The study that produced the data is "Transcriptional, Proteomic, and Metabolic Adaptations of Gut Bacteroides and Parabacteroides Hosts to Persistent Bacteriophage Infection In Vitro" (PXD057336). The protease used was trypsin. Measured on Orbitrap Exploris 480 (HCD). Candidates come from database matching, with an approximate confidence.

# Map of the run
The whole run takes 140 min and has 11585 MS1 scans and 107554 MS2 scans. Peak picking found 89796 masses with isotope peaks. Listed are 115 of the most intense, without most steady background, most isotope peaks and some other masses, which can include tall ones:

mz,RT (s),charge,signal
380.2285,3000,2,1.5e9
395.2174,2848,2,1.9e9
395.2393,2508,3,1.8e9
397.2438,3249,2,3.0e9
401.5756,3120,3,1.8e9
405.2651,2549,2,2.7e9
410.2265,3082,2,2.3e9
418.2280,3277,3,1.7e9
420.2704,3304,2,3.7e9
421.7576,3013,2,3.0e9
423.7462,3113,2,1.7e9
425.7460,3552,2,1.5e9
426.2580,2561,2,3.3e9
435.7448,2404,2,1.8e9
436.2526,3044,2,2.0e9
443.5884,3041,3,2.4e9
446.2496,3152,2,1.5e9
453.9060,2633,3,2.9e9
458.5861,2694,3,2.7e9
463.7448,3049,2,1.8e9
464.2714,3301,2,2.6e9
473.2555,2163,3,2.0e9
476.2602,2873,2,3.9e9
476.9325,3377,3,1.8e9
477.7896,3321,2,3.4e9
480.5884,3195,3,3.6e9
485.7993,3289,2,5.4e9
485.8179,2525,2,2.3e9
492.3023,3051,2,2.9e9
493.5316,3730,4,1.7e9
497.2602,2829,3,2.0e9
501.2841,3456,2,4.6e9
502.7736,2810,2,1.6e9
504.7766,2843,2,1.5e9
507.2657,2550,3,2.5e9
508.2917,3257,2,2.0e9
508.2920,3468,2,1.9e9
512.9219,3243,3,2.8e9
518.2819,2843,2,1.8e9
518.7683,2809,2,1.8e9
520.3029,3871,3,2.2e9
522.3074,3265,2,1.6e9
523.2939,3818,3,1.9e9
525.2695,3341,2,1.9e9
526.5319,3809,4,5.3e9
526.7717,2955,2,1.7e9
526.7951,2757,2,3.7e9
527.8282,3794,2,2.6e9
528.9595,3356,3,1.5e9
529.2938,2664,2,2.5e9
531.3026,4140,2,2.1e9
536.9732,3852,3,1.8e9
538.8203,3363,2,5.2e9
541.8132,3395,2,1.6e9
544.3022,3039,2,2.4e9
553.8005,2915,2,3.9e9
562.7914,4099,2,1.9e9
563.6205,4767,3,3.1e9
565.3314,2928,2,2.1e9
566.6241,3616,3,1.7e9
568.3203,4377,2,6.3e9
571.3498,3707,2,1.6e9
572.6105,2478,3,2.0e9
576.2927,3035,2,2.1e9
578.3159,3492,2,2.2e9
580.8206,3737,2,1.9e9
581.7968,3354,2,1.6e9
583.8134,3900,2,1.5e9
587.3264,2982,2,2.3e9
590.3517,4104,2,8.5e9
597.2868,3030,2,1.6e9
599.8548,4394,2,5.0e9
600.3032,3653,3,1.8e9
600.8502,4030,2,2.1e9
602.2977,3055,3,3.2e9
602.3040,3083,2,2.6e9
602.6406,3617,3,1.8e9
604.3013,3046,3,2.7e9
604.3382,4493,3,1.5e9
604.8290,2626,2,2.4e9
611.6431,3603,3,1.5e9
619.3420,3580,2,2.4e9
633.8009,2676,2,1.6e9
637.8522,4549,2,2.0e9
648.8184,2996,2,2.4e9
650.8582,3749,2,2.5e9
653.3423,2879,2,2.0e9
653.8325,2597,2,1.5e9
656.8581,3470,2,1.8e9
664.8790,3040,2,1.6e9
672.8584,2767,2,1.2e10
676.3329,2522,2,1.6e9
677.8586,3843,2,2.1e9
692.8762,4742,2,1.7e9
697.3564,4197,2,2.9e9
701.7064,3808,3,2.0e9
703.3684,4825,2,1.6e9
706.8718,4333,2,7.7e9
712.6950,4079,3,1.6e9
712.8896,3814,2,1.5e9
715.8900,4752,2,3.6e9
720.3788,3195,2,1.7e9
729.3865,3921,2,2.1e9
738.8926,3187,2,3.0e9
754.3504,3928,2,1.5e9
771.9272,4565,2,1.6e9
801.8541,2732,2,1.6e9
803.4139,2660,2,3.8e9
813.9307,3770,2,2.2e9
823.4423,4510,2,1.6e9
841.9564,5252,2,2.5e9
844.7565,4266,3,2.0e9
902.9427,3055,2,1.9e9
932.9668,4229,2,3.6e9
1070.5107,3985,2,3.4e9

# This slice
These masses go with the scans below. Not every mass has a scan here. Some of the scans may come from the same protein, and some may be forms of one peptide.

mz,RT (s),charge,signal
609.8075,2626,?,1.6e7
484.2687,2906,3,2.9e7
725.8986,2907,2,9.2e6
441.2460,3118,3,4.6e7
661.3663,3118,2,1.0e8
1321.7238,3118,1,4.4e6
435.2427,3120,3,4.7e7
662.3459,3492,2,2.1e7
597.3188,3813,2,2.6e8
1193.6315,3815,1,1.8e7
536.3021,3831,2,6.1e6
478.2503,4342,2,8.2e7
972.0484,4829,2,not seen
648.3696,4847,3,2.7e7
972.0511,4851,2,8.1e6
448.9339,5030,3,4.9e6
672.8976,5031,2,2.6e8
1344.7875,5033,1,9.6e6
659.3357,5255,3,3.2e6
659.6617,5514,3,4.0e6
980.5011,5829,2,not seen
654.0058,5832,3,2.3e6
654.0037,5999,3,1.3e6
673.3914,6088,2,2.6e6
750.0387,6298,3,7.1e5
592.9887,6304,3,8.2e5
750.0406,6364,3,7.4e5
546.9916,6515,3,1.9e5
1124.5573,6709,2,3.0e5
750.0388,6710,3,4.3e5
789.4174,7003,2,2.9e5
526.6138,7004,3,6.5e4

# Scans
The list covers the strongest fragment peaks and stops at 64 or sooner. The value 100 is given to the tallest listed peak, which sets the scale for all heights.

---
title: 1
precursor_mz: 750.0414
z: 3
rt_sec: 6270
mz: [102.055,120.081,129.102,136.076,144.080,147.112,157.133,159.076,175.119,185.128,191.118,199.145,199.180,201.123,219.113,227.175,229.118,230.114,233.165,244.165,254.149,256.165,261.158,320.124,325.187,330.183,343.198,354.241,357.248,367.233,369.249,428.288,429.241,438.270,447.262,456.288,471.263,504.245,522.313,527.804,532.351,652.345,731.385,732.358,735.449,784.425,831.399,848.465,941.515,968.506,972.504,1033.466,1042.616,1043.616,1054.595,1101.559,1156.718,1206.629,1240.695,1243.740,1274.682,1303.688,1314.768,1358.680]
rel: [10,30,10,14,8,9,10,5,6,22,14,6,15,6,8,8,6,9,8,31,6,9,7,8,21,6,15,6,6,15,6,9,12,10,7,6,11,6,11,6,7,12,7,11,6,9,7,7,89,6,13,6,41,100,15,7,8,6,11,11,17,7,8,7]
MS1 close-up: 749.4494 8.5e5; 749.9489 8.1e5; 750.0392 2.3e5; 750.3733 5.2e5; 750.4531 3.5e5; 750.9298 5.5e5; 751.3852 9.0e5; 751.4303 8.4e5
Call: AFGEVVEVASSAESTYTYIPK
Probability: 90%
Other candidates: none found
Source protein: Phosphoserine aminotransferase (serC, A0A139L7C4, Bacteroides intestinalis)
Peak identities: 147.112 is y1, 244.165 is y2, 357.248 is y3, 784.425 is y6, 972.504 is y8, 1101.559 is y9, 219.113 is b2, 504.245 is b5, 732.358 is b7, 129.102 is y1-H2O, 191.118 is a2, 102.055 is imm(E), 120.081 is imm(F), 136.076 is imm(Y)

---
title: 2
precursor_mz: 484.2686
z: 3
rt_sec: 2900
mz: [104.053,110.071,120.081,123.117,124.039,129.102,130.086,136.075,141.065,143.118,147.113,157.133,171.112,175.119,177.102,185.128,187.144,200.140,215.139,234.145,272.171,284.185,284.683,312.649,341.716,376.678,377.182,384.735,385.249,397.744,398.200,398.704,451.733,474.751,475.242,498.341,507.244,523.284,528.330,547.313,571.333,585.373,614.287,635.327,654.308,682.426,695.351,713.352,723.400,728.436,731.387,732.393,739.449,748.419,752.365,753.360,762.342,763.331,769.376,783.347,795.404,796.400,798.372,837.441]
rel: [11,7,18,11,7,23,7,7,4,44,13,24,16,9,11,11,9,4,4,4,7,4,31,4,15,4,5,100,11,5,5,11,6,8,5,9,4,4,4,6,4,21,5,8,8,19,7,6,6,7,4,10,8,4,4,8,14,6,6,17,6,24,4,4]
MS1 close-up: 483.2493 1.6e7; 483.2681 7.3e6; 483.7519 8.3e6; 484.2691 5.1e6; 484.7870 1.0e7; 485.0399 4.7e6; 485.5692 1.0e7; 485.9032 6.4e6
Call: KHNFNAGPSILPR
Probability: 99%
Other candidates: none found
Source protein: Phosphoserine aminotransferase (serC, A0A139L7C4, Bacteroides intestinalis)
Peak identities: 175.119 is y1, 272.171 is y2, 498.341 is y4, 585.373 is y5, 682.426 is y6, 341.716 is y6^2+, 739.449 is y7, 769.376 is b7, 284.185 is y5-H2O^2+, 312.649 is b5-NH3^2+, 376.678 is b7-NH3^2+, 110.071 is imm(H), 120.081 is imm(F)

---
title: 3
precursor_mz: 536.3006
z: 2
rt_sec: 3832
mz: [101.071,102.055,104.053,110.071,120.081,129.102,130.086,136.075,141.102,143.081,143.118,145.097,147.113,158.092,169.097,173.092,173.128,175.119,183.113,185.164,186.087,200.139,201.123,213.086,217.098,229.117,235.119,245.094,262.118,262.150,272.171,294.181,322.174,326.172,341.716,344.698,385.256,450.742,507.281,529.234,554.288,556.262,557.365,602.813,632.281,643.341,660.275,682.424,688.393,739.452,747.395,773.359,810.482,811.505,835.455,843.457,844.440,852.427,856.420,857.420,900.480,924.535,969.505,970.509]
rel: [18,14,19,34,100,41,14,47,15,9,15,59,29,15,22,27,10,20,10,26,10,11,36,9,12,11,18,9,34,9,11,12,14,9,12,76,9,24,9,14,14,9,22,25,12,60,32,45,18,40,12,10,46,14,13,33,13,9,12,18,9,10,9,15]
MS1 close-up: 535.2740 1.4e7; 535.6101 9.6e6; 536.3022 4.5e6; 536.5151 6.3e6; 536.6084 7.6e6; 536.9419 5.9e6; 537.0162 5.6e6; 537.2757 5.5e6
Against scan 2, the neutral mass is about 379.20 Da lighter. Recurring here: scan 2's y1, y2, y6, y6^2+ and y7.
Call: FNAGPSILPR
Probability: 99%
Other candidates: none found
Source protein: Phosphoserine aminotransferase (serC, A0A139L7C4, Bacteroides intestinalis)
Peak identities: 175.119 is y1, 272.171 is y2, 385.256 is y3, 682.424 is y6, 341.716 is y6^2+, 739.452 is y7, 810.482 is y8, 262.118 is b2, 158.092 is y1-NH3, 245.094 is b2-NH3, 120.081 is imm(F)

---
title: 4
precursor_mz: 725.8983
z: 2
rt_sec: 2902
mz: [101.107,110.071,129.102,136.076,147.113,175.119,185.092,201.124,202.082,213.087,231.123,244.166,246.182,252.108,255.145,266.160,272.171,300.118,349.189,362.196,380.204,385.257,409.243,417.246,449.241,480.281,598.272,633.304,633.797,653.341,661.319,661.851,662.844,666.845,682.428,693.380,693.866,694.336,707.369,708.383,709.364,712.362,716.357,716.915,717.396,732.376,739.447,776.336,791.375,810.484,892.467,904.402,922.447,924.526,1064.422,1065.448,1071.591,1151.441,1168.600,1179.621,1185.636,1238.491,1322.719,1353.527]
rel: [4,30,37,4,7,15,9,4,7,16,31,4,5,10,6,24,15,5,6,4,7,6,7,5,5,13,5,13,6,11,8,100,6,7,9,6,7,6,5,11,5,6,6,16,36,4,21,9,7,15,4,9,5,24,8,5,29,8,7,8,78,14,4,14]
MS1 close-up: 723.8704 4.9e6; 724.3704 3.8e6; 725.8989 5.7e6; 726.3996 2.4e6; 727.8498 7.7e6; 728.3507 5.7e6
Same neutral mass as scan 2, in a different charge state and at about the same time. The peaks in common include scan 2's y1, y2, y6 and y7.
Call: KHNFNAGPSILPR
Probability: 99%
Other candidates: none found
Source protein: Phosphoserine aminotransferase (serC, A0A139L7C4, Bacteroides intestinalis)
Peak identities: 175.119 is y1, 272.171 is y2, 385.257 is y3, 682.428 is y6, 739.447 is y7, 810.484 is y8, 924.526 is y9, 1071.591 is y10, 1185.636 is y11, 661.851 is y12^2+, 266.160 is b2, 380.204 is b3, 712.362 is b6, 1179.621 is b11, 255.145 is y2-NH3, 1168.600 is y11-NH3, 653.341 is y12-NH3^2+, 362.196 is b3-H2O, 694.336 is b6-H2O, 101.107 is a1, 717.396 is precursor-NH3^2+, 185.092 is int(PS), 201.124 is int(SI), 252.108 is int(HN), 110.071 is imm(H)

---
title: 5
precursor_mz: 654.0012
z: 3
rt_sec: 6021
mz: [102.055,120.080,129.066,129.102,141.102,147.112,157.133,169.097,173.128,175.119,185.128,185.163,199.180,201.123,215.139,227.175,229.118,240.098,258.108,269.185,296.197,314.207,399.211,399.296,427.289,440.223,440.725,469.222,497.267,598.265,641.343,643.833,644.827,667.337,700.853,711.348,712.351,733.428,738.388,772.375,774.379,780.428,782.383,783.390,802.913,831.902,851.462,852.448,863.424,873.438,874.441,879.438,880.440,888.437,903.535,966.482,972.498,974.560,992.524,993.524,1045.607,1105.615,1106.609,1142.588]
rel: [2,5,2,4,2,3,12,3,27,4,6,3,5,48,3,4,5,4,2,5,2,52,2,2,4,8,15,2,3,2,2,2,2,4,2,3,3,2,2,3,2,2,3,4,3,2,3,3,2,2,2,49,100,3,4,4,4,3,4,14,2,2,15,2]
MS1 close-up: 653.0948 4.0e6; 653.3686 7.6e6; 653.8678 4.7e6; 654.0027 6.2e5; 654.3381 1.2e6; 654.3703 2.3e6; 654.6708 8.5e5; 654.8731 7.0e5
Call: AILDFNGSGLSLMEISHR
Probability: 99%
Other candidates: none found
Source protein: Phosphoserine aminotransferase (serC, A0A139L7C4, Bacteroides intestinalis)
Peak identities: 175.119 is y1, 399.211 is y3, 641.343 is y5, 772.375 is y6, 972.498 is y8, 1142.588 is y10, 643.833 is y12^2+, 700.853 is y13^2+, 774.379 is y14^2+, 831.902 is y15^2+, 888.437 is y16^2+, 185.128 is b2, 879.438 is y16-H2O^2+, 157.133 is a2, 102.055 is imm(E), 120.080 is imm(F)
Probably co-isolated: SILLPALEYMR [z=2] - 201.123 is b2, 314.207 is b3, 427.289 is b4, 469.222 is y3, 598.265 is y4, 711.348 is y5, 782.383 is y6, 992.524 is y8, 1105.615 is y9

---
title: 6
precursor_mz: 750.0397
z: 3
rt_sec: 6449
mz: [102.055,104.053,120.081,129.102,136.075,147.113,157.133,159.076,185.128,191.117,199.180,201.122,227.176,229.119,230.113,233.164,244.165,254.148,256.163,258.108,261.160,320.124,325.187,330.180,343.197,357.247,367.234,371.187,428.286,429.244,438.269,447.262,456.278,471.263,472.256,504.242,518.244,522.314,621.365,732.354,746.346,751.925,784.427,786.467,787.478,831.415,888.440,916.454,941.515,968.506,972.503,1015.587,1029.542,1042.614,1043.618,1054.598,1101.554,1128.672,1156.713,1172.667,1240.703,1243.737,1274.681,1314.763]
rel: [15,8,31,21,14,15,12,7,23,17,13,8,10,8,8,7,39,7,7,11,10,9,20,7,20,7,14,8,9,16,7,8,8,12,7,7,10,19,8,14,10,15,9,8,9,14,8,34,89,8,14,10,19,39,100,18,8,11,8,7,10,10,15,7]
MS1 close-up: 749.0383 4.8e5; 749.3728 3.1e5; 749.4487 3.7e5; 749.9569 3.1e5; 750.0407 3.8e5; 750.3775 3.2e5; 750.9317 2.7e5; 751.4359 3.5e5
The same precursor as scan 1, but 3 min later. Shared peaks include that scan's b5, b7, y1, y2, y3, y6, y8 and y9.
Call: AFGEVVEVASSAESTYTYIPK
Probability: 99%
Other candidates: none found
Source protein: Phosphoserine aminotransferase (serC, A0A139L7C4, Bacteroides intestinalis)
Peak identities: 147.113 is y1, 244.165 is y2, 357.247 is y3, 621.365 is y5, 784.427 is y6, 972.503 is y8, 1101.554 is y9, 504.242 is b5, 732.354 is b7, 831.415 is b8, 129.102 is y1-H2O, 191.117 is a2, 102.055 is imm(E), 120.081 is imm(F), 136.075 is imm(Y)
Probably co-isolated: LAASLPDTVVLAISK [z=2] - 185.128 is b2, 256.163 is b3, 343.197 is b4, 456.278 is b5, 1042.614 is y10

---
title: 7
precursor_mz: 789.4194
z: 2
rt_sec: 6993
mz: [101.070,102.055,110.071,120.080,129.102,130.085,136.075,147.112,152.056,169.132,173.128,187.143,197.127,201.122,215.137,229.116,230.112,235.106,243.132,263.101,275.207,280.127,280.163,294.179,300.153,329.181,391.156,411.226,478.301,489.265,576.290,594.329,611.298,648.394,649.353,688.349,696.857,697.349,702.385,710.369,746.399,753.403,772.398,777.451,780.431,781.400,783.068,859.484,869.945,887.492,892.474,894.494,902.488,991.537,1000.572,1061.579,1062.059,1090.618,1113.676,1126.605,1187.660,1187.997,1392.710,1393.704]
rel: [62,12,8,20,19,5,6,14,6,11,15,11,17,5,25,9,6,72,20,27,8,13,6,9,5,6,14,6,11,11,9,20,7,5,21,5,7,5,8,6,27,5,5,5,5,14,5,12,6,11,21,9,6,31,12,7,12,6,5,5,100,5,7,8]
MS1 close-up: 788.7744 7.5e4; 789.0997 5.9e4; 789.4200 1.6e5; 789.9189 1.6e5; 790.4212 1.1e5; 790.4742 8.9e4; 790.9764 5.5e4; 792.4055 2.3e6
Call: DFQPVVDEAVALFK
Probability: 90%
Other candidates: none found
Source protein: Phosphoserine aminotransferase (serC, A0A139L7C4, Bacteroides intestinalis)
Peak identities: 147.112 is y1, 294.179 is y2, 478.301 is y4, 648.394 is y6, 777.451 is y7, 892.474 is y8, 991.537 is y9, 1090.618 is y10, 1187.660 is y11, 594.329 is y11^2+, 263.101 is b2, 391.156 is b3, 129.102 is y1-H2O, 130.085 is y1-NH3, 649.353 is y12-H2O^2+, 235.106 is a2, 169.132 is int(PV-CO), 197.127 is int(PV), 300.153 is int(EAV), 611.298 is int(PVVDEA), 101.070 is imm(Q), 102.055 is imm(E), 120.080 is imm(F)

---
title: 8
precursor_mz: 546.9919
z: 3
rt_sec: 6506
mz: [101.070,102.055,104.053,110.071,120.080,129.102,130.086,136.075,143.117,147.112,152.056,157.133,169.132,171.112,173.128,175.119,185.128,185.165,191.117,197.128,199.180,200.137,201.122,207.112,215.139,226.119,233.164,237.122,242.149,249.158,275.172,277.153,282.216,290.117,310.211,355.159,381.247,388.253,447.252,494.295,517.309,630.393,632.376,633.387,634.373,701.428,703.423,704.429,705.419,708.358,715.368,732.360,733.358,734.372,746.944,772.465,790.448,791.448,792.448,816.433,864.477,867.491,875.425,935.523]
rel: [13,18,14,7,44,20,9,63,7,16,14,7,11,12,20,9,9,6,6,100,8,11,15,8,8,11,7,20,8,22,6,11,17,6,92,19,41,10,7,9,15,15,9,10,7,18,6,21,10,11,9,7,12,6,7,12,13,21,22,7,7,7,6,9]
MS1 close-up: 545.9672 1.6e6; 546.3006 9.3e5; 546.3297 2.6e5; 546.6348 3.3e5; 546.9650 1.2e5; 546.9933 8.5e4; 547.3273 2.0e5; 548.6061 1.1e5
Call: TPPVVPIYAALQTLR
Probability: 95%
Other candidates: none found
Source protein: Phosphoserine aminotransferase (serC, A0A139L7C4, Bacteroides intestinalis)
Peak identities: 175.119 is y1, 517.309 is y4, 630.393 is y5, 701.428 is y6, 772.465 is y7, 935.523 is y8, 494.295 is b5, 704.429 is b7, 867.491 is b8, 171.112 is a2, 101.070 is imm(Q), 136.075 is imm(Y)

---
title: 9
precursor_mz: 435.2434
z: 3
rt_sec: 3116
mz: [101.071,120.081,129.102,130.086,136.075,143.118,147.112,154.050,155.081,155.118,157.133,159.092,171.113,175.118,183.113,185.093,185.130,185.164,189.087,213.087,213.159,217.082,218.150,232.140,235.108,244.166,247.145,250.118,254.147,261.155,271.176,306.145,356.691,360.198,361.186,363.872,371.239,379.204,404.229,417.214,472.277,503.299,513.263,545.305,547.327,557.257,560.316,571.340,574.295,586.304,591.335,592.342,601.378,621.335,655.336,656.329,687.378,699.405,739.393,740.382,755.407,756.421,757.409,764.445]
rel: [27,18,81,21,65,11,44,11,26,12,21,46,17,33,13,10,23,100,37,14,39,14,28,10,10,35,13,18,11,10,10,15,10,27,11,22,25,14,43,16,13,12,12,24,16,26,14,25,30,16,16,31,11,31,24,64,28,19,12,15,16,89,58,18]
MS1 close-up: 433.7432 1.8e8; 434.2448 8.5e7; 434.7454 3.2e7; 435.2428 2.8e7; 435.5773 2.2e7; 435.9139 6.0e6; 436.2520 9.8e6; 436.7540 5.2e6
Call: KAAYLNT(-h2o)GVWAK
Probability: 90%
Other candidates: none found
Source protein: Phosphoserine aminotransferase (serC, A0A139L7C4, Bacteroides intestinalis)
Peak identities: 147.112 is y1, 218.150 is y2, 404.229 is y3, 503.299 is y4, 560.316 is y5, 757.409 is y7, 379.204 is y7^2+, 271.176 is b3, 547.327 is b5, 129.102 is y1-H2O, 130.086 is y1-NH3, 739.393 is y7-H2O, 740.382 is y7-NH3, 183.113 is b2-NH3, 254.147 is b3-NH3, 417.214 is b4-NH3, 306.145 is int(AAY), 136.075 is imm(Y), 159.092 is imm(W)

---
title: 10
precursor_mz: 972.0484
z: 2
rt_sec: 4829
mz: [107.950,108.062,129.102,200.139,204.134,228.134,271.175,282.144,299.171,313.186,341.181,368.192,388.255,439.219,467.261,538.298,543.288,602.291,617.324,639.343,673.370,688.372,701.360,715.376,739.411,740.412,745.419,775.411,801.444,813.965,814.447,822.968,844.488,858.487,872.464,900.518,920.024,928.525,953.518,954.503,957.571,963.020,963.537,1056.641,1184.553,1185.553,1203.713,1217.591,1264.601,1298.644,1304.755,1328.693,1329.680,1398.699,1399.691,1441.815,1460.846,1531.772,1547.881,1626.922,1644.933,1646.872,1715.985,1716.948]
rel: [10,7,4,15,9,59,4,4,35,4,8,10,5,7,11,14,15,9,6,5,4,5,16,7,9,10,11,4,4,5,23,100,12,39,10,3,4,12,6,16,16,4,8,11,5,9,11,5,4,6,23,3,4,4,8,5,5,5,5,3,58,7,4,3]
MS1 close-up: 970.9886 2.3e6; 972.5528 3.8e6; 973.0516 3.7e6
Call: NLAPSGVTFVIVKNDALGK
Probability: 99%
Other candidates: none found
Source protein: Phosphoserine aminotransferase (serC, A0A139L7C4, Bacteroides intestinalis)
Peak identities: 204.134 is y2, 388.255 is y4, 617.324 is y6, 745.419 is y7, 844.488 is y8, 957.571 is y9, 1056.641 is y10, 1203.713 is y11, 1304.755 is y12, 1460.846 is y14, 1547.881 is y15, 1644.933 is y16, 822.968 is y16^2+, 858.487 is y17^2+, 228.134 is b2, 299.171 is b3, 639.343 is b7, 129.102 is y1-H2O, 1626.922 is y16-H2O, 813.965 is y16-H2O^2+, 282.144 is b3-NH3, 200.139 is a2, 271.175 is a3, 963.537 is precursor-NH3^2+, 341.181 is int(PSGV)
Probably co-isolated: LVSGWTIDDSQPVPEAAR [z=2] - 543.288 is b5, 739.411 is y7, 954.503 is y9, 1184.553 is y11

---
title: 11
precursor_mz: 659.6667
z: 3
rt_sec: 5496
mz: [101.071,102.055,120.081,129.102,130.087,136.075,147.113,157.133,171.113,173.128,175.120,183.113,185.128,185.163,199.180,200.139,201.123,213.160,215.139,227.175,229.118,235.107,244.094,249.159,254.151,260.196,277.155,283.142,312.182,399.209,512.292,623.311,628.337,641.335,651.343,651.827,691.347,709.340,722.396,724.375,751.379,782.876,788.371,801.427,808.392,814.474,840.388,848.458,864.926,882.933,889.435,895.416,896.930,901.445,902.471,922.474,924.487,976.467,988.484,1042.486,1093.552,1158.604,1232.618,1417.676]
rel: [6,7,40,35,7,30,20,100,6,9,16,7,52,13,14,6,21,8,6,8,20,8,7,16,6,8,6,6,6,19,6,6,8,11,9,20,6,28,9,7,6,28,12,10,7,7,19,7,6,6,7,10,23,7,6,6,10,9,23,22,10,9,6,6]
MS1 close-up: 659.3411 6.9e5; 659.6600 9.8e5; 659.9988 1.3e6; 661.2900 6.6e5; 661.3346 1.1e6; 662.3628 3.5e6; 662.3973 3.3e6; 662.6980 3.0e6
Against scan 5, this peptide measures about 17.00 Da heavier. Shared peaks include scan 5's b2, y1, y3 and y5. Moved by the same mass, divided by the ion's charge: that scan's y13^2+ to 709.340, y14^2+ to 782.876, y15^2+ to 840.388, y16^2+ to 896.930.
Call: AILDFN(deam)GSGLSLM(ox)EISHR
Probability: 99%
Other candidates: none found
Source protein: Phosphoserine aminotransferase (serC, A0A139L7C4, Bacteroides intestinalis)
Peak identities: 175.120 is y1, 312.182 is y2, 399.209 is y3, 512.292 is y4, 641.335 is y5, 788.371 is y6, 901.445 is y7, 988.484 is y8, 1158.604 is y10, 623.311 is y11^2+, 651.827 is y12^2+, 1417.676 is y13, 709.340 is y13^2+, 782.876 is y14^2+, 840.388 is y15^2+, 896.930 is y16^2+, 185.128 is b2, 724.375 is y6-CH4SO, 924.487 is y8-CH4SO, 808.392 is y15-CH4SO^2+, 864.926 is y16-CH4SO^2+, 157.133 is a2, 171.113 is int(GL), 173.128 is int(LS-CO), 183.113 is int(LS-H2O), 199.180 is int(IL-CO), 201.123 is int(LS), 227.175 is int(IL), 229.118 is int(LD), 102.055 is imm(E), 120.081 is imm(F)

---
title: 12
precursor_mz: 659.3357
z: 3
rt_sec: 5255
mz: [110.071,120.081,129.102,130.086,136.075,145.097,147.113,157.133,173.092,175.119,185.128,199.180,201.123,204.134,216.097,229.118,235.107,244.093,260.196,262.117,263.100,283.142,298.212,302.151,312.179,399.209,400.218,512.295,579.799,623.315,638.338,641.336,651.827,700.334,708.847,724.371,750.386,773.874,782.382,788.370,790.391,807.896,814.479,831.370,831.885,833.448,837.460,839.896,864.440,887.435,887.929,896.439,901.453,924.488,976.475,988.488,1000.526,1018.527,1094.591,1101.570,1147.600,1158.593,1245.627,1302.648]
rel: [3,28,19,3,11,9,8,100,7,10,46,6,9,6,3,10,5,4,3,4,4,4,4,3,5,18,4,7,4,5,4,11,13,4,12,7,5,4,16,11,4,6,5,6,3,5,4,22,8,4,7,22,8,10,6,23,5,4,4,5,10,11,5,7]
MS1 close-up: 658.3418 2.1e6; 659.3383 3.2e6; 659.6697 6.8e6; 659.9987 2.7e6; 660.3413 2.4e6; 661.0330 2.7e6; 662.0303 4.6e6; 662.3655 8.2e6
Relative to scan 11, this peptide measures about 0.99 Da lighter. Shared peaks include scan 11's y4, y5, y6, y7, y8, y10, y11^2+ and y12^2+. Shifted by that mass, divided by the ion's charge: that scan's y13^2+ to 708.847, y14^2+ to 782.382, y15^2+ to 839.896, y16^2+ to 896.439.
Call: AILDFNGSGLSLM(ox)EISHR
Probability: 99%
Other candidates: none found
Source protein: Phosphoserine aminotransferase (serC, A0A139L7C4, Bacteroides intestinalis)
Peak identities: 175.119 is y1, 312.179 is y2, 399.209 is y3, 512.295 is y4, 641.336 is y5, 788.370 is y6, 901.453 is y7, 988.488 is y8, 1101.570 is y9, 1158.593 is y10, 579.799 is y10^2+, 1245.627 is y11, 623.315 is y11^2+, 1302.648 is y12, 651.827 is y12^2+, 708.847 is y13^2+, 782.382 is y14^2+, 839.896 is y15^2+, 896.439 is y16^2+, 185.128 is b2, 298.212 is b3, 724.371 is y6-CH4SO, 837.460 is y7-CH4SO, 924.488 is y8-CH4SO, 1094.591 is y10-CH4SO, 700.334 is y13-NH3^2+, 750.386 is y14-CH4SO^2+, 773.874 is y14-NH3^2+, 807.896 is y15-CH4SO^2+, 864.440 is y16-CH4SO^2+, 887.435 is y16-H2O^2+, 887.929 is y16-NH3^2+, 157.133 is a2, 201.123 is int(LS), 229.118 is int(LD), 235.107 is int(DF-CO), 262.117 is int(FN), 263.100 is int(DF), 110.071 is imm(H), 120.081 is imm(F)

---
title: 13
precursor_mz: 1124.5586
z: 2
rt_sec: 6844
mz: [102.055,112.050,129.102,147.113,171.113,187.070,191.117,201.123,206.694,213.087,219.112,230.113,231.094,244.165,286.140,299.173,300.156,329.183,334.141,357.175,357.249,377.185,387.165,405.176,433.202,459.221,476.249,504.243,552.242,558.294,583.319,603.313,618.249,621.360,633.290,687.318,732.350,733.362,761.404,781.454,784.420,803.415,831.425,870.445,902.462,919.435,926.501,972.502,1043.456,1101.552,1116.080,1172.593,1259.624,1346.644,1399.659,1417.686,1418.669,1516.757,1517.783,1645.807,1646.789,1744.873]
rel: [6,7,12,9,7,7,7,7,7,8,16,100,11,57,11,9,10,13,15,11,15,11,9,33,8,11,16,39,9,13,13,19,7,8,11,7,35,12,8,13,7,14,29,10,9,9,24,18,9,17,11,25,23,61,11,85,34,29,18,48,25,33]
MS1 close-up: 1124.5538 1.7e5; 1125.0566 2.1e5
Same neutral mass as scan 1, at another charge, but 10 min later. Shared peaks include that scan's b5, b7, y1, y2, y3, y6, y8 and y9.
Call: AFGEVVEVASSAESTYTYIPK
Probability: 99%
Other candidates: none found
Source protein: Phosphoserine aminotransferase (serC, A0A139L7C4, Bacteroides intestinalis)
Peak identities: 147.113 is y1, 244.165 is y2, 357.249 is y3, 621.360 is y5, 784.420 is y6, 972.502 is y8, 1101.552 is y9, 1172.593 is y10, 1259.624 is y11, 1346.644 is y12, 1417.686 is y13, 1516.757 is y14, 1645.807 is y15, 1744.873 is y16, 219.112 is b2, 405.176 is b4, 504.243 is b5, 603.313 is b6, 732.350 is b7, 831.425 is b8, 902.462 is b9, 129.102 is y1-H2O, 1399.659 is y13-H2O, 387.165 is b4-H2O, 191.117 is a2, 377.185 is a4, 476.249 is a5, 171.113 is int(VA), 187.070 is int(GE), 286.140 is int(GEV), 300.156 is int(EVA), 334.141 is int(FGE), 102.055 is imm(E)

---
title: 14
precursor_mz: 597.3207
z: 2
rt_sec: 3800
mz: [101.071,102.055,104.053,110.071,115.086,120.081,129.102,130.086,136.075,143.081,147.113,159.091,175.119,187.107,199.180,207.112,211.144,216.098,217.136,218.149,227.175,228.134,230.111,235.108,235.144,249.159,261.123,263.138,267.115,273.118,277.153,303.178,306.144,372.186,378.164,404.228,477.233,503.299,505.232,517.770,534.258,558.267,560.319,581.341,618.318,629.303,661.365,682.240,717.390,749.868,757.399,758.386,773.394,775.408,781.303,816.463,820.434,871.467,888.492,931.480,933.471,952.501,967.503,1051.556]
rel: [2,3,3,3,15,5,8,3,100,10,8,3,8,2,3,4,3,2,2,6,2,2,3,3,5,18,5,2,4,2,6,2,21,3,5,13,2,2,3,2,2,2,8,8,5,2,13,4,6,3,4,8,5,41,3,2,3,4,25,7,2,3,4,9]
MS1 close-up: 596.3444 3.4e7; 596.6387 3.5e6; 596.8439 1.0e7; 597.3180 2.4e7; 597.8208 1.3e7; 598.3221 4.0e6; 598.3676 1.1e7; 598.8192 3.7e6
Relative to scan 9, the neutral mass is about 110.08 Da lighter. The peaks in common include scan 9's y1, y2, y3, y4 and y5.
Call: AAYLNTGVWAK
Probability: 99%
Other candidates: none found
Source protein: Phosphoserine aminotransferase (serC, A0A139L7C4, Bacteroides intestinalis)
Peak identities: 147.113 is y1, 218.149 is y2, 404.228 is y3, 503.299 is y4, 560.319 is y5, 661.365 is y6, 775.408 is y7, 888.492 is y8, 1051.556 is y9, 143.081 is b2, 306.144 is b3, 129.102 is y1-H2O, 130.086 is y1-NH3, 757.399 is y7-H2O, 758.386 is y7-NH3, 871.467 is y8-NH3, 517.770 is y9-NH3^2+, 115.086 is a2, 207.112 is int(AY-CO), 216.098 is int(NT), 228.134 is int(LN), 235.108 is int(AY), 249.159 is int(YL-CO), 273.118 is int(NTG), 277.153 is int(YL), 372.186 is int(NTGV), 136.075 is imm(Y), 159.091 is imm(W)
Probably co-isolated: VYDVVISDGAR [z=2] - 175.119 is y1, 263.138 is b2, 303.178 is y3, 378.164 is b3, 477.233 is b4, 505.232 is y5, 618.318 is y6, 717.390 is y7, 931.480 is y9

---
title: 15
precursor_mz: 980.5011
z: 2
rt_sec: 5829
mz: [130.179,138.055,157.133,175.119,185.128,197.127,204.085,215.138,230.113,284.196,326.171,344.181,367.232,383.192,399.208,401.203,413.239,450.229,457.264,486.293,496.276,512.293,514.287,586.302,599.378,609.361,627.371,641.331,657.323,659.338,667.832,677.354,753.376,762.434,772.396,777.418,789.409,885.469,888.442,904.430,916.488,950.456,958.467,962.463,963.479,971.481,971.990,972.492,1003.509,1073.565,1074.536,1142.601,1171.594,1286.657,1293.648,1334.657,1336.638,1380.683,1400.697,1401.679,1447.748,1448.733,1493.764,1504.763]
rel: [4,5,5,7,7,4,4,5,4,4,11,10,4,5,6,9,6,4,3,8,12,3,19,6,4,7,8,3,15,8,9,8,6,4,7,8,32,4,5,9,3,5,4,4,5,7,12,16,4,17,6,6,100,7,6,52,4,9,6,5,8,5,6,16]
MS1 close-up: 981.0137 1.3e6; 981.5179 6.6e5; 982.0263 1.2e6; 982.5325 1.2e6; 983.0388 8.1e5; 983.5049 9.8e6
The same neutral mass as scan 5, in a different charge state, but 3 min earlier. Recurring here: scan 5's b2, y1, y3, y5, y8, y10 and y16^2+.
Call: AILDFNGSGLSLMEISHR
Probability: 99%
Other candidates: none found
Source protein: Phosphoserine aminotransferase (serC, A0A139L7C4, Bacteroides intestinalis)
Peak identities: 175.119 is y1, 399.208 is y3, 512.293 is y4, 641.331 is y5, 885.469 is y7, 972.492 is y8, 1142.601 is y10, 1286.657 is y12, 1400.697 is y13, 888.442 is y16^2+, 185.128 is b2, 413.239 is b4, 657.323 is b6-NH3, 1171.594 is b12-NH3, 157.133 is a2, 971.990 is precursor-NH3^2+
Probably co-isolated: ITELGIYPAVDPLESTSR [z=2] - 215.138 is b2, 344.181 is b3, 450.229 is y4, 457.264 is b4, 514.287 is b5, 627.371 is b6, 789.409 is y7, 1003.509 is y9, 1074.536 is y10, 1334.657 is y12, 1447.748 is y13, 1504.763 is y14

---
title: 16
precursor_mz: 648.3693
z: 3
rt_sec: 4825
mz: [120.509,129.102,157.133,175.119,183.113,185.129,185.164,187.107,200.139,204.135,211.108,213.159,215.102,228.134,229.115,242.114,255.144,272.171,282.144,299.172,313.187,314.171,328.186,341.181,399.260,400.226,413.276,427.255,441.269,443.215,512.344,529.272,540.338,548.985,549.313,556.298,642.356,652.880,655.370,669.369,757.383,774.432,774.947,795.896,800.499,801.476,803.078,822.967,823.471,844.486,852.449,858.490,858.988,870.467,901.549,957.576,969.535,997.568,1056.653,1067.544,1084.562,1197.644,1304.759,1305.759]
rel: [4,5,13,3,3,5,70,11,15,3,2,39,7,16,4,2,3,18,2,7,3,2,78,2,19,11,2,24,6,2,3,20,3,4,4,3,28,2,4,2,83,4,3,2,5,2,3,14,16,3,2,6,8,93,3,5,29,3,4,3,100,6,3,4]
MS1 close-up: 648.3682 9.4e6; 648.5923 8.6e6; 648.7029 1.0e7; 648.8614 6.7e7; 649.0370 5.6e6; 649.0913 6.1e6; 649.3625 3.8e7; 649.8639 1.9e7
Same neutral mass as scan 10, at another charge and at about the same time. Shared peaks include scan 10's b3, y2, y8, y9, y10, y12, y16^2+ and y17^2+.
Call: NLAPSGVTFVIVKNDALGK
Probability: 90%
Other candidates: none found
Source protein: Phosphoserine aminotransferase (serC, A0A139L7C4, Bacteroides intestinalis)
Peak identities: 204.135 is y2, 844.486 is y8, 957.576 is y9, 1056.653 is y10, 1304.759 is y12, 652.880 is y12^2+, 774.432 is y15^2+, 822.967 is y16^2+, 548.985 is y16^3+, 858.490 is y17^2+, 228.134 is b2, 299.172 is b3, 129.102 is y1-H2O, 187.107 is y2-NH3, 211.108 is b2-NH3, 282.144 is b3-NH3, 655.370 is b13-NH3^2+, 200.139 is a2, 642.356 is precursor-H2O^3+, 823.471 is y16^2+ isotope, 858.988 is y17^2+ isotope, 1305.759 is y12 isotope
Probably co-isolated: VLDVIDLEQPR [z=2] - 175.119 is y1, 213.159 is b2, 272.171 is y2, 328.186 is b3, 427.255 is b4, 529.272 is y4, 540.338 is b5, 757.383 is y6, 870.467 is y7, 969.535 is y8, 1084.562 is y9, 1197.644 is y10

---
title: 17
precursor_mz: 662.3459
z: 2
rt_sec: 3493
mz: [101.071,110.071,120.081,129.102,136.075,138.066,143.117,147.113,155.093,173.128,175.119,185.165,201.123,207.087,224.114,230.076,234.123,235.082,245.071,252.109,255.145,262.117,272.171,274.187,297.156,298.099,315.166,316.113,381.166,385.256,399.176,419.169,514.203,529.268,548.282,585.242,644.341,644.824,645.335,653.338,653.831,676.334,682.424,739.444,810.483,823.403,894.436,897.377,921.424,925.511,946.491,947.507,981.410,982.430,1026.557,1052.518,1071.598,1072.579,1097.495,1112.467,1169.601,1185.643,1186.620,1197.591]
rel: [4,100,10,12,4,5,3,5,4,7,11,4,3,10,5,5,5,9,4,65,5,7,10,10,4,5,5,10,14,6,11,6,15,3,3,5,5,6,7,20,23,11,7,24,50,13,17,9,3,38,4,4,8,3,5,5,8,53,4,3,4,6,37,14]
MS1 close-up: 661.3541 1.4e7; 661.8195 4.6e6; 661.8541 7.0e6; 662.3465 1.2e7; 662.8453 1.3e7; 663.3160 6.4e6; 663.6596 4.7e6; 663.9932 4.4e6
Compared with scan 4, this peptide measures about 127.10 Da lighter. The peaks in common include that scan's y1, y2, y3, y6, y7 and y8. Moved by the same mass: scan 4's b11 to 1052.518 (b10 here).
Call: HNFN(deam)AGPSILPR
Probability: 99%
Other candidates: none found
Source protein: Phosphoserine aminotransferase (serC, A0A139L7C4, Bacteroides intestinalis)
Peak identities: 175.119 is y1, 272.171 is y2, 385.256 is y3, 682.424 is y6, 739.444 is y7, 810.483 is y8, 925.511 is y9, 1072.579 is y10, 1186.620 is y11, 252.109 is b2, 399.176 is b3, 514.203 is b4, 585.242 is b5, 1052.518 is b10, 255.145 is y2-NH3, 1169.601 is y11-NH3, 235.082 is b2-NH3, 381.166 is b3-H2O, 921.424 is b9-H2O, 224.114 is a2, 653.338 is precursor-H2O^2+, 653.831 is precursor-NH3^2+, 173.128 is int(SI-CO), 201.123 is int(SI), 234.123 is int(NF-CO), 262.117 is int(NF), 110.071 is imm(H), 120.081 is imm(F)

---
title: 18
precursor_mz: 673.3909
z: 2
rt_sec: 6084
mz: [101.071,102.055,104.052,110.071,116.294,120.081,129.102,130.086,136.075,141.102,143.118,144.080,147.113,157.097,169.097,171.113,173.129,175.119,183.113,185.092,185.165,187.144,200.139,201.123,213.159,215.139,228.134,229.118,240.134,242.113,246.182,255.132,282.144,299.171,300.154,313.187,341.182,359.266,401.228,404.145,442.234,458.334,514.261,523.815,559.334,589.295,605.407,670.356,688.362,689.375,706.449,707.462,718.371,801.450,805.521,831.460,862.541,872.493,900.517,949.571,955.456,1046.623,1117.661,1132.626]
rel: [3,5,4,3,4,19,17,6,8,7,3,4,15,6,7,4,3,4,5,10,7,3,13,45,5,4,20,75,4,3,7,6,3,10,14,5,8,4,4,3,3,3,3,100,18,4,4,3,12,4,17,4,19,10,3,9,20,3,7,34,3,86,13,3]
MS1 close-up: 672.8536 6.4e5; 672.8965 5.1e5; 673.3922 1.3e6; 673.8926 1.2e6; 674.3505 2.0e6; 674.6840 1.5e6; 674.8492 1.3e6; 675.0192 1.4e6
Call: N(deam)LAPSGVTFVIVK
Probability: 95%
Other candidates: none found
Source protein: Phosphoserine aminotransferase (serC, A0A139L7C4, Bacteroides intestinalis)
Peak identities: 147.113 is y1, 246.182 is y2, 359.266 is y3, 458.334 is y4, 605.407 is y5, 706.449 is y6, 805.521 is y7, 862.541 is y8, 949.571 is y9, 1046.623 is y10, 523.815 is y10^2+, 1117.661 is y11, 559.334 is y11^2+, 229.118 is b2, 300.154 is b3, 129.102 is y1-H2O, 130.086 is y1-NH3, 282.144 is b3-H2O, 201.123 is a2, 141.102 is int(AP-CO), 157.097 is int(GV), 169.097 is int(AP), 185.092 is int(PS), 185.165 is int(VI-CO), 213.159 is int(VI), 242.113 is int(PSG), 341.182 is int(PSGV), 589.295 is int(PSGVTF), 120.081 is imm(F)

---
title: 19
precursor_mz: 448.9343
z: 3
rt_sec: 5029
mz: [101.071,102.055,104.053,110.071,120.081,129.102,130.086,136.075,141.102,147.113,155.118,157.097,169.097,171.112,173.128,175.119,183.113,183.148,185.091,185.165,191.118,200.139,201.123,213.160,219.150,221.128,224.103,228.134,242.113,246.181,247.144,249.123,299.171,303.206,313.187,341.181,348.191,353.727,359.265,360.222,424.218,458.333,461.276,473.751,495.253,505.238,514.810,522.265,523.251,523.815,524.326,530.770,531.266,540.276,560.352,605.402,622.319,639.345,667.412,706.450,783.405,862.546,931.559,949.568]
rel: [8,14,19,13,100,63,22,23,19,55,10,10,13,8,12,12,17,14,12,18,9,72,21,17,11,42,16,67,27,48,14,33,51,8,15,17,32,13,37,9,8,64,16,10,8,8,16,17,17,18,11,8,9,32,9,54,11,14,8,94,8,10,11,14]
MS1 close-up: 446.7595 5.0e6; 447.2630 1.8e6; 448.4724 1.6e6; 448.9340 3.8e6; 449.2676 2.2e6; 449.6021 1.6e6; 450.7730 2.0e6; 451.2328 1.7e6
Relative to scan 18, this peptide measures about 0.99 Da lighter. Recurring here: that scan's y2, y3, y4, y5, y6, y8, y9 and y10^2+. Shifted by that mass: that scan's b2 to 228.134, b3 to 299.171.
Call: NLAPSGVTFVIVK
Probability: 99%
Other candidates: none found
Source protein: Phosphoserine aminotransferase (serC, A0A139L7C4, Bacteroides intestinalis)
Peak identities: 147.113 is y1, 246.181 is y2, 359.265 is y3, 458.333 is y4, 605.402 is y5, 303.206 is y5^2+, 706.450 is y6, 353.727 is y6^2+, 862.546 is y8, 949.568 is y9, 523.815 is y10^2+, 228.134 is b2, 299.171 is b3, 540.276 is b6, 639.345 is b7, 129.102 is y1-H2O, 130.086 is y1-NH3, 931.559 is y9-H2O, 514.810 is y10-H2O^2+, 522.265 is b6-H2O, 523.251 is b6-NH3, 622.319 is b7-NH3, 200.139 is a2, 141.102 is int(AP-CO), 157.097 is int(GV), 169.097 is int(AP), 173.128 is int(VT-CO), 183.113 is int(VT-H2O), 185.091 is int(PS), 185.165 is int(VI-CO), 201.123 is int(VT), 213.160 is int(VI), 219.150 is int(FV-CO), 221.128 is int(TF-CO), 224.103 is int(PSG-H2O), 242.113 is int(PSG), 247.144 is int(FV), 249.123 is int(TF), 341.181 is int(PSGV), 348.191 is int(VTF), 461.276 is int(TFVI), 120.081 is imm(F)

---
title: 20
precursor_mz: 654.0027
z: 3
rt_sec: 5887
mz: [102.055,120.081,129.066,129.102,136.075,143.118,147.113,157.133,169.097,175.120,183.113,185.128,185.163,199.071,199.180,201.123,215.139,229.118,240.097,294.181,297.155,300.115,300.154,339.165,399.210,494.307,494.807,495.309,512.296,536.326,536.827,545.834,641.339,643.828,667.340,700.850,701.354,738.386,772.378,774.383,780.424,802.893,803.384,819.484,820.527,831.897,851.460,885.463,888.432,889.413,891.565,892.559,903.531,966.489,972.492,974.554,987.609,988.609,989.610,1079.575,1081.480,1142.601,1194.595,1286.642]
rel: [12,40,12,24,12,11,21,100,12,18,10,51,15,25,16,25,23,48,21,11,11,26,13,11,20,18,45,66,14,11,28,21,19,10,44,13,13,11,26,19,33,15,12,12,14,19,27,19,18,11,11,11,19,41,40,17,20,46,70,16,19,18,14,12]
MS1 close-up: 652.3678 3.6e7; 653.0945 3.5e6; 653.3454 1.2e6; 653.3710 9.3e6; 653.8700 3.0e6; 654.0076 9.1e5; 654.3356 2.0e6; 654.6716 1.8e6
Same neutral mass as scan 15, at another charge. Recurring here: that scan's y3, y4, y5, y7, y8, y10, y12 and y16^2+.
Call: AILDFNGSGLSLMEISHR
Probability: 99%
Other candidates: none found
Source protein: Phosphoserine aminotransferase (serC, A0A139L7C4, Bacteroides intestinalis)
Peak identities: 175.120 is y1, 399.210 is y3, 512.296 is y4, 641.339 is y5, 772.378 is y6, 885.463 is y7, 972.492 is y8, 1142.601 is y10, 1286.642 is y12, 643.828 is y12^2+, 700.850 is y13^2+, 774.383 is y14^2+, 831.897 is y15^2+, 888.432 is y16^2+, 185.128 is b2, 157.133 is a2, 102.055 is imm(E), 120.081 is imm(F), 701.354 is y13^2+ isotope
Probably co-isolated: LDLDALSYELR [z=2] - 229.118 is b2, 667.340 is y5, 780.424 is y6, 851.460 is y7, 966.489 is y8, 1079.575 is y9, 1194.595 is y10

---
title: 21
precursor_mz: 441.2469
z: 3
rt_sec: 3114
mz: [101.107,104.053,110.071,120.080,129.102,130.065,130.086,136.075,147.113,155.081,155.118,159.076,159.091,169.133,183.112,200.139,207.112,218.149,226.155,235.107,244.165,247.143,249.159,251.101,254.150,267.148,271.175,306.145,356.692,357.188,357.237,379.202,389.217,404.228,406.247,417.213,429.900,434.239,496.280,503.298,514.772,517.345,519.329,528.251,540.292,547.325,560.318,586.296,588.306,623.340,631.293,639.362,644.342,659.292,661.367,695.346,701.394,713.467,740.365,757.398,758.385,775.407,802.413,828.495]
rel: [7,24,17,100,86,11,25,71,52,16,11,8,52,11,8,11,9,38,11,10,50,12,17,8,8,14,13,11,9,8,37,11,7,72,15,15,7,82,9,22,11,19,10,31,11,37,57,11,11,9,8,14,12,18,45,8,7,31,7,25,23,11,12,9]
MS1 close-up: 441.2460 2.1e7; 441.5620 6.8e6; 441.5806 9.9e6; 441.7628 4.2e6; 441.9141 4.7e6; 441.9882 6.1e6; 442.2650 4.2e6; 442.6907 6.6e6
Against scan 9, this peptide measures about 18.01 Da heavier. Shared peaks include that scan's b3, b5, y1, y2, y3, y4 and y5. Moved by the same mass: scan 9's y7 to 775.407.
Call: KAAYLNTGVWAK
Probability: 99%
Other candidates: none found
Source protein: Phosphoserine aminotransferase (serC, A0A139L7C4, Bacteroides intestinalis)
Peak identities: 147.113 is y1, 218.149 is y2, 404.228 is y3, 503.298 is y4, 560.318 is y5, 775.407 is y7, 200.139 is b2, 271.175 is b3, 434.239 is b4, 547.325 is b5, 661.367 is b6, 129.102 is y1-H2O, 130.086 is y1-NH3, 757.398 is y7-H2O, 758.385 is y7-NH3, 379.202 is y7-H2O^2+, 183.112 is b2-NH3, 254.150 is b3-NH3, 417.213 is b4-NH3, 644.342 is b6-NH3, 802.413 is b8-NH3, 101.107 is a1, 406.247 is a4, 519.329 is a5, 159.076 is int(TG), 207.112 is int(AY-CO), 235.107 is int(AY), 306.145 is int(AAY), 136.075 is imm(Y), 159.091 is imm(W)
Probably co-isolated: RAENGMIYDPVTIKR [z=4] - 357.188 is b3, 517.345 is y4, 528.251 is b5, 659.292 is b6, 713.467 is y6, 828.495 is y7

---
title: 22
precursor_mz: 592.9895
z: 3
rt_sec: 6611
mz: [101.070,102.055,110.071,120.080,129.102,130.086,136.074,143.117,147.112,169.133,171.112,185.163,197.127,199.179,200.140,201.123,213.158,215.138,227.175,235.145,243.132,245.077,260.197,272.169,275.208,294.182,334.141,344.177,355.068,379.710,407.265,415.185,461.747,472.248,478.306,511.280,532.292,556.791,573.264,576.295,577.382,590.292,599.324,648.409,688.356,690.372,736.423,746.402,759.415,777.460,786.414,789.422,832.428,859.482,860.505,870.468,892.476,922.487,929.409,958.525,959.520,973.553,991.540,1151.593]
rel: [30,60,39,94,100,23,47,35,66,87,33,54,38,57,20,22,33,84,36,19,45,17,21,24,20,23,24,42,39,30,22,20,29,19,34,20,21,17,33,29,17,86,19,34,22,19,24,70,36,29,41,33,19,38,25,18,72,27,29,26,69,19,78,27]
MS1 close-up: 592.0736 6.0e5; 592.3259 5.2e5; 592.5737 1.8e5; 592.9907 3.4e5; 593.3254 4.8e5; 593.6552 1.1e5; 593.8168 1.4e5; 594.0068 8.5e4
Compared with scan 7, the neutral mass is about 199.12 Da heavier. Recurring here: scan 7's y1, y2, y4, y6, y7, y8 and y9. Moved by the same mass: scan 7's b3 to 590.292 (b5 here).
Call: AKDFQPVVDEAVALFK
Probability: 99%
Other candidates: none found
Source protein: Phosphoserine aminotransferase (serC, A0A139L7C4, Bacteroides intestinalis)
Peak identities: 147.112 is y1, 294.182 is y2, 407.265 is y3, 478.306 is y4, 577.382 is y5, 648.409 is y6, 777.460 is y7, 892.476 is y8, 991.540 is y9, 789.422 is y14^2+, 200.140 is b2, 590.292 is b5, 344.177 is b6^2+, 786.414 is b7, 129.102 is y1-H2O, 130.086 is y1-NH3, 973.553 is y9-H2O, 573.264 is b5-NH3, 415.185 is int(VDEA), 101.070 is imm(Q), 102.055 is imm(E), 120.080 is imm(F)

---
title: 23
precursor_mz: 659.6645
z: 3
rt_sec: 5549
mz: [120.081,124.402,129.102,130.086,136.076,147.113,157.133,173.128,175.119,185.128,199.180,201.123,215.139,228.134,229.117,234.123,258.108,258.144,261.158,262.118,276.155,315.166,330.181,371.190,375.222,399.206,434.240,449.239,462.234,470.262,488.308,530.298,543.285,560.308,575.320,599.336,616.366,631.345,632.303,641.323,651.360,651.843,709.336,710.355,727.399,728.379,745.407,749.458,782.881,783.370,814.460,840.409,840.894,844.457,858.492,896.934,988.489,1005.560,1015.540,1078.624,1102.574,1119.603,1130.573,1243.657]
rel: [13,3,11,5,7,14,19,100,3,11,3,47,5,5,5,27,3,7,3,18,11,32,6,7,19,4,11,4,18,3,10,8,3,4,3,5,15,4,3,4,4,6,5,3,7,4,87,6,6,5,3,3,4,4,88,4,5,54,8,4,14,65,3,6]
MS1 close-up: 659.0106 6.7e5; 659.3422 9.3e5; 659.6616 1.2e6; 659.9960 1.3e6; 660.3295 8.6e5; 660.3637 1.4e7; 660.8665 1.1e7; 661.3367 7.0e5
Call: AILDFN(deam)GSGLSLM(ox)EISHR
Probability: 40%
Other candidates: none found
Source protein: Phosphoserine aminotransferase (serC, A0A139L7C4, Bacteroides intestinalis), if the peptide is right
Peak identities: 175.119 is y1, 399.206 is y3, 988.489 is y8, 709.336 is y13^2+, 782.881 is y14^2+, 896.934 is y16^2+, 185.128 is b2, 560.308 is b5, 157.133 is a2, 120.081 is imm(F)

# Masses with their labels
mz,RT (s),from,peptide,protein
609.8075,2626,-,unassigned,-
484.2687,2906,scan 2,KHNFNAGPSILPR,serC
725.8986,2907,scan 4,KHNFNAGPSILPR,serC
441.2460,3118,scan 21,KAAYLNTGVWAK,serC
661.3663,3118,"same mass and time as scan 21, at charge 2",KAAYLNTGVWAK,serC
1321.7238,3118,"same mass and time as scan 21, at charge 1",KAAYLNTGVWAK,serC
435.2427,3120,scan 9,KAAYLNT(-h2o)GVWAK,serC
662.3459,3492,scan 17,HNFN(deam)AGPSILPR,serC
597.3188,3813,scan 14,AAYLNTGVWAK,serC
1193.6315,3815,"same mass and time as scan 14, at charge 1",AAYLNTGVWAK,serC
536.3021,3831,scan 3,FNAGPSILPR,serC
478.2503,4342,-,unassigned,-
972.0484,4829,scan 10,NLAPSGVTFVIVKNDALGK,serC
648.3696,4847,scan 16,NLAPSGVTFVIVKNDALGK,serC
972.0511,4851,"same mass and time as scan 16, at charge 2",NLAPSGVTFVIVKNDALGK,serC
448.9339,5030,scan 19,NLAPSGVTFVIVK,serC
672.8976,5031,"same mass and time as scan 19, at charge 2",NLAPSGVTFVIVK,serC
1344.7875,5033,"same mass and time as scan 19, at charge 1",NLAPSGVTFVIVK,serC
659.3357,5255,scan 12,AILDFNGSGLSLM(ox)EISHR,serC
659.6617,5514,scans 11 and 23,AILDFN(deam)GSGLSLM(ox)EISHR,serC
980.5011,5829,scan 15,AILDFNGSGLSLMEISHR,serC
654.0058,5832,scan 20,AILDFNGSGLSLMEISHR,serC
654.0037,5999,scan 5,AILDFNGSGLSLMEISHR,serC
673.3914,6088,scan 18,N(deam)LAPSGVTFVIVK,serC
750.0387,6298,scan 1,AFGEVVEVASSAESTYTYIPK,serC
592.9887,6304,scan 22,AKDFQPVVDEAVALFK,serC
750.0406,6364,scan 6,AFGEVVEVASSAESTYTYIPK,serC
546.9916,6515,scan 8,TPPVVPIYAALQTLR,serC
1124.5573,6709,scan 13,AFGEVVEVASSAESTYTYIPK,serC
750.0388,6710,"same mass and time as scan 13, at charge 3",AFGEVVEVASSAESTYTYIPK,serC
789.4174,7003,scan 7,DFQPVVDEAVALFK,serC
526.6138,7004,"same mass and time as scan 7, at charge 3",DFQPVVDEAVALFK,serC

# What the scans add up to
- Scans 1, 2, 3, 4, 5, 6, 7, 8, 9, 10, 11, 12, 13, 14, 15, 16, 17, 18, 19, 20, 21 and 22: 12 peptides of Phosphoserine aminotransferase (serC, A0A139L7C4, Bacteroides intestinalis). These scans cover residues 3-15, 24-57, 90-101, 109-129, 191-209 and 232-246 of its 355 residues. Scan 23 may belong here too.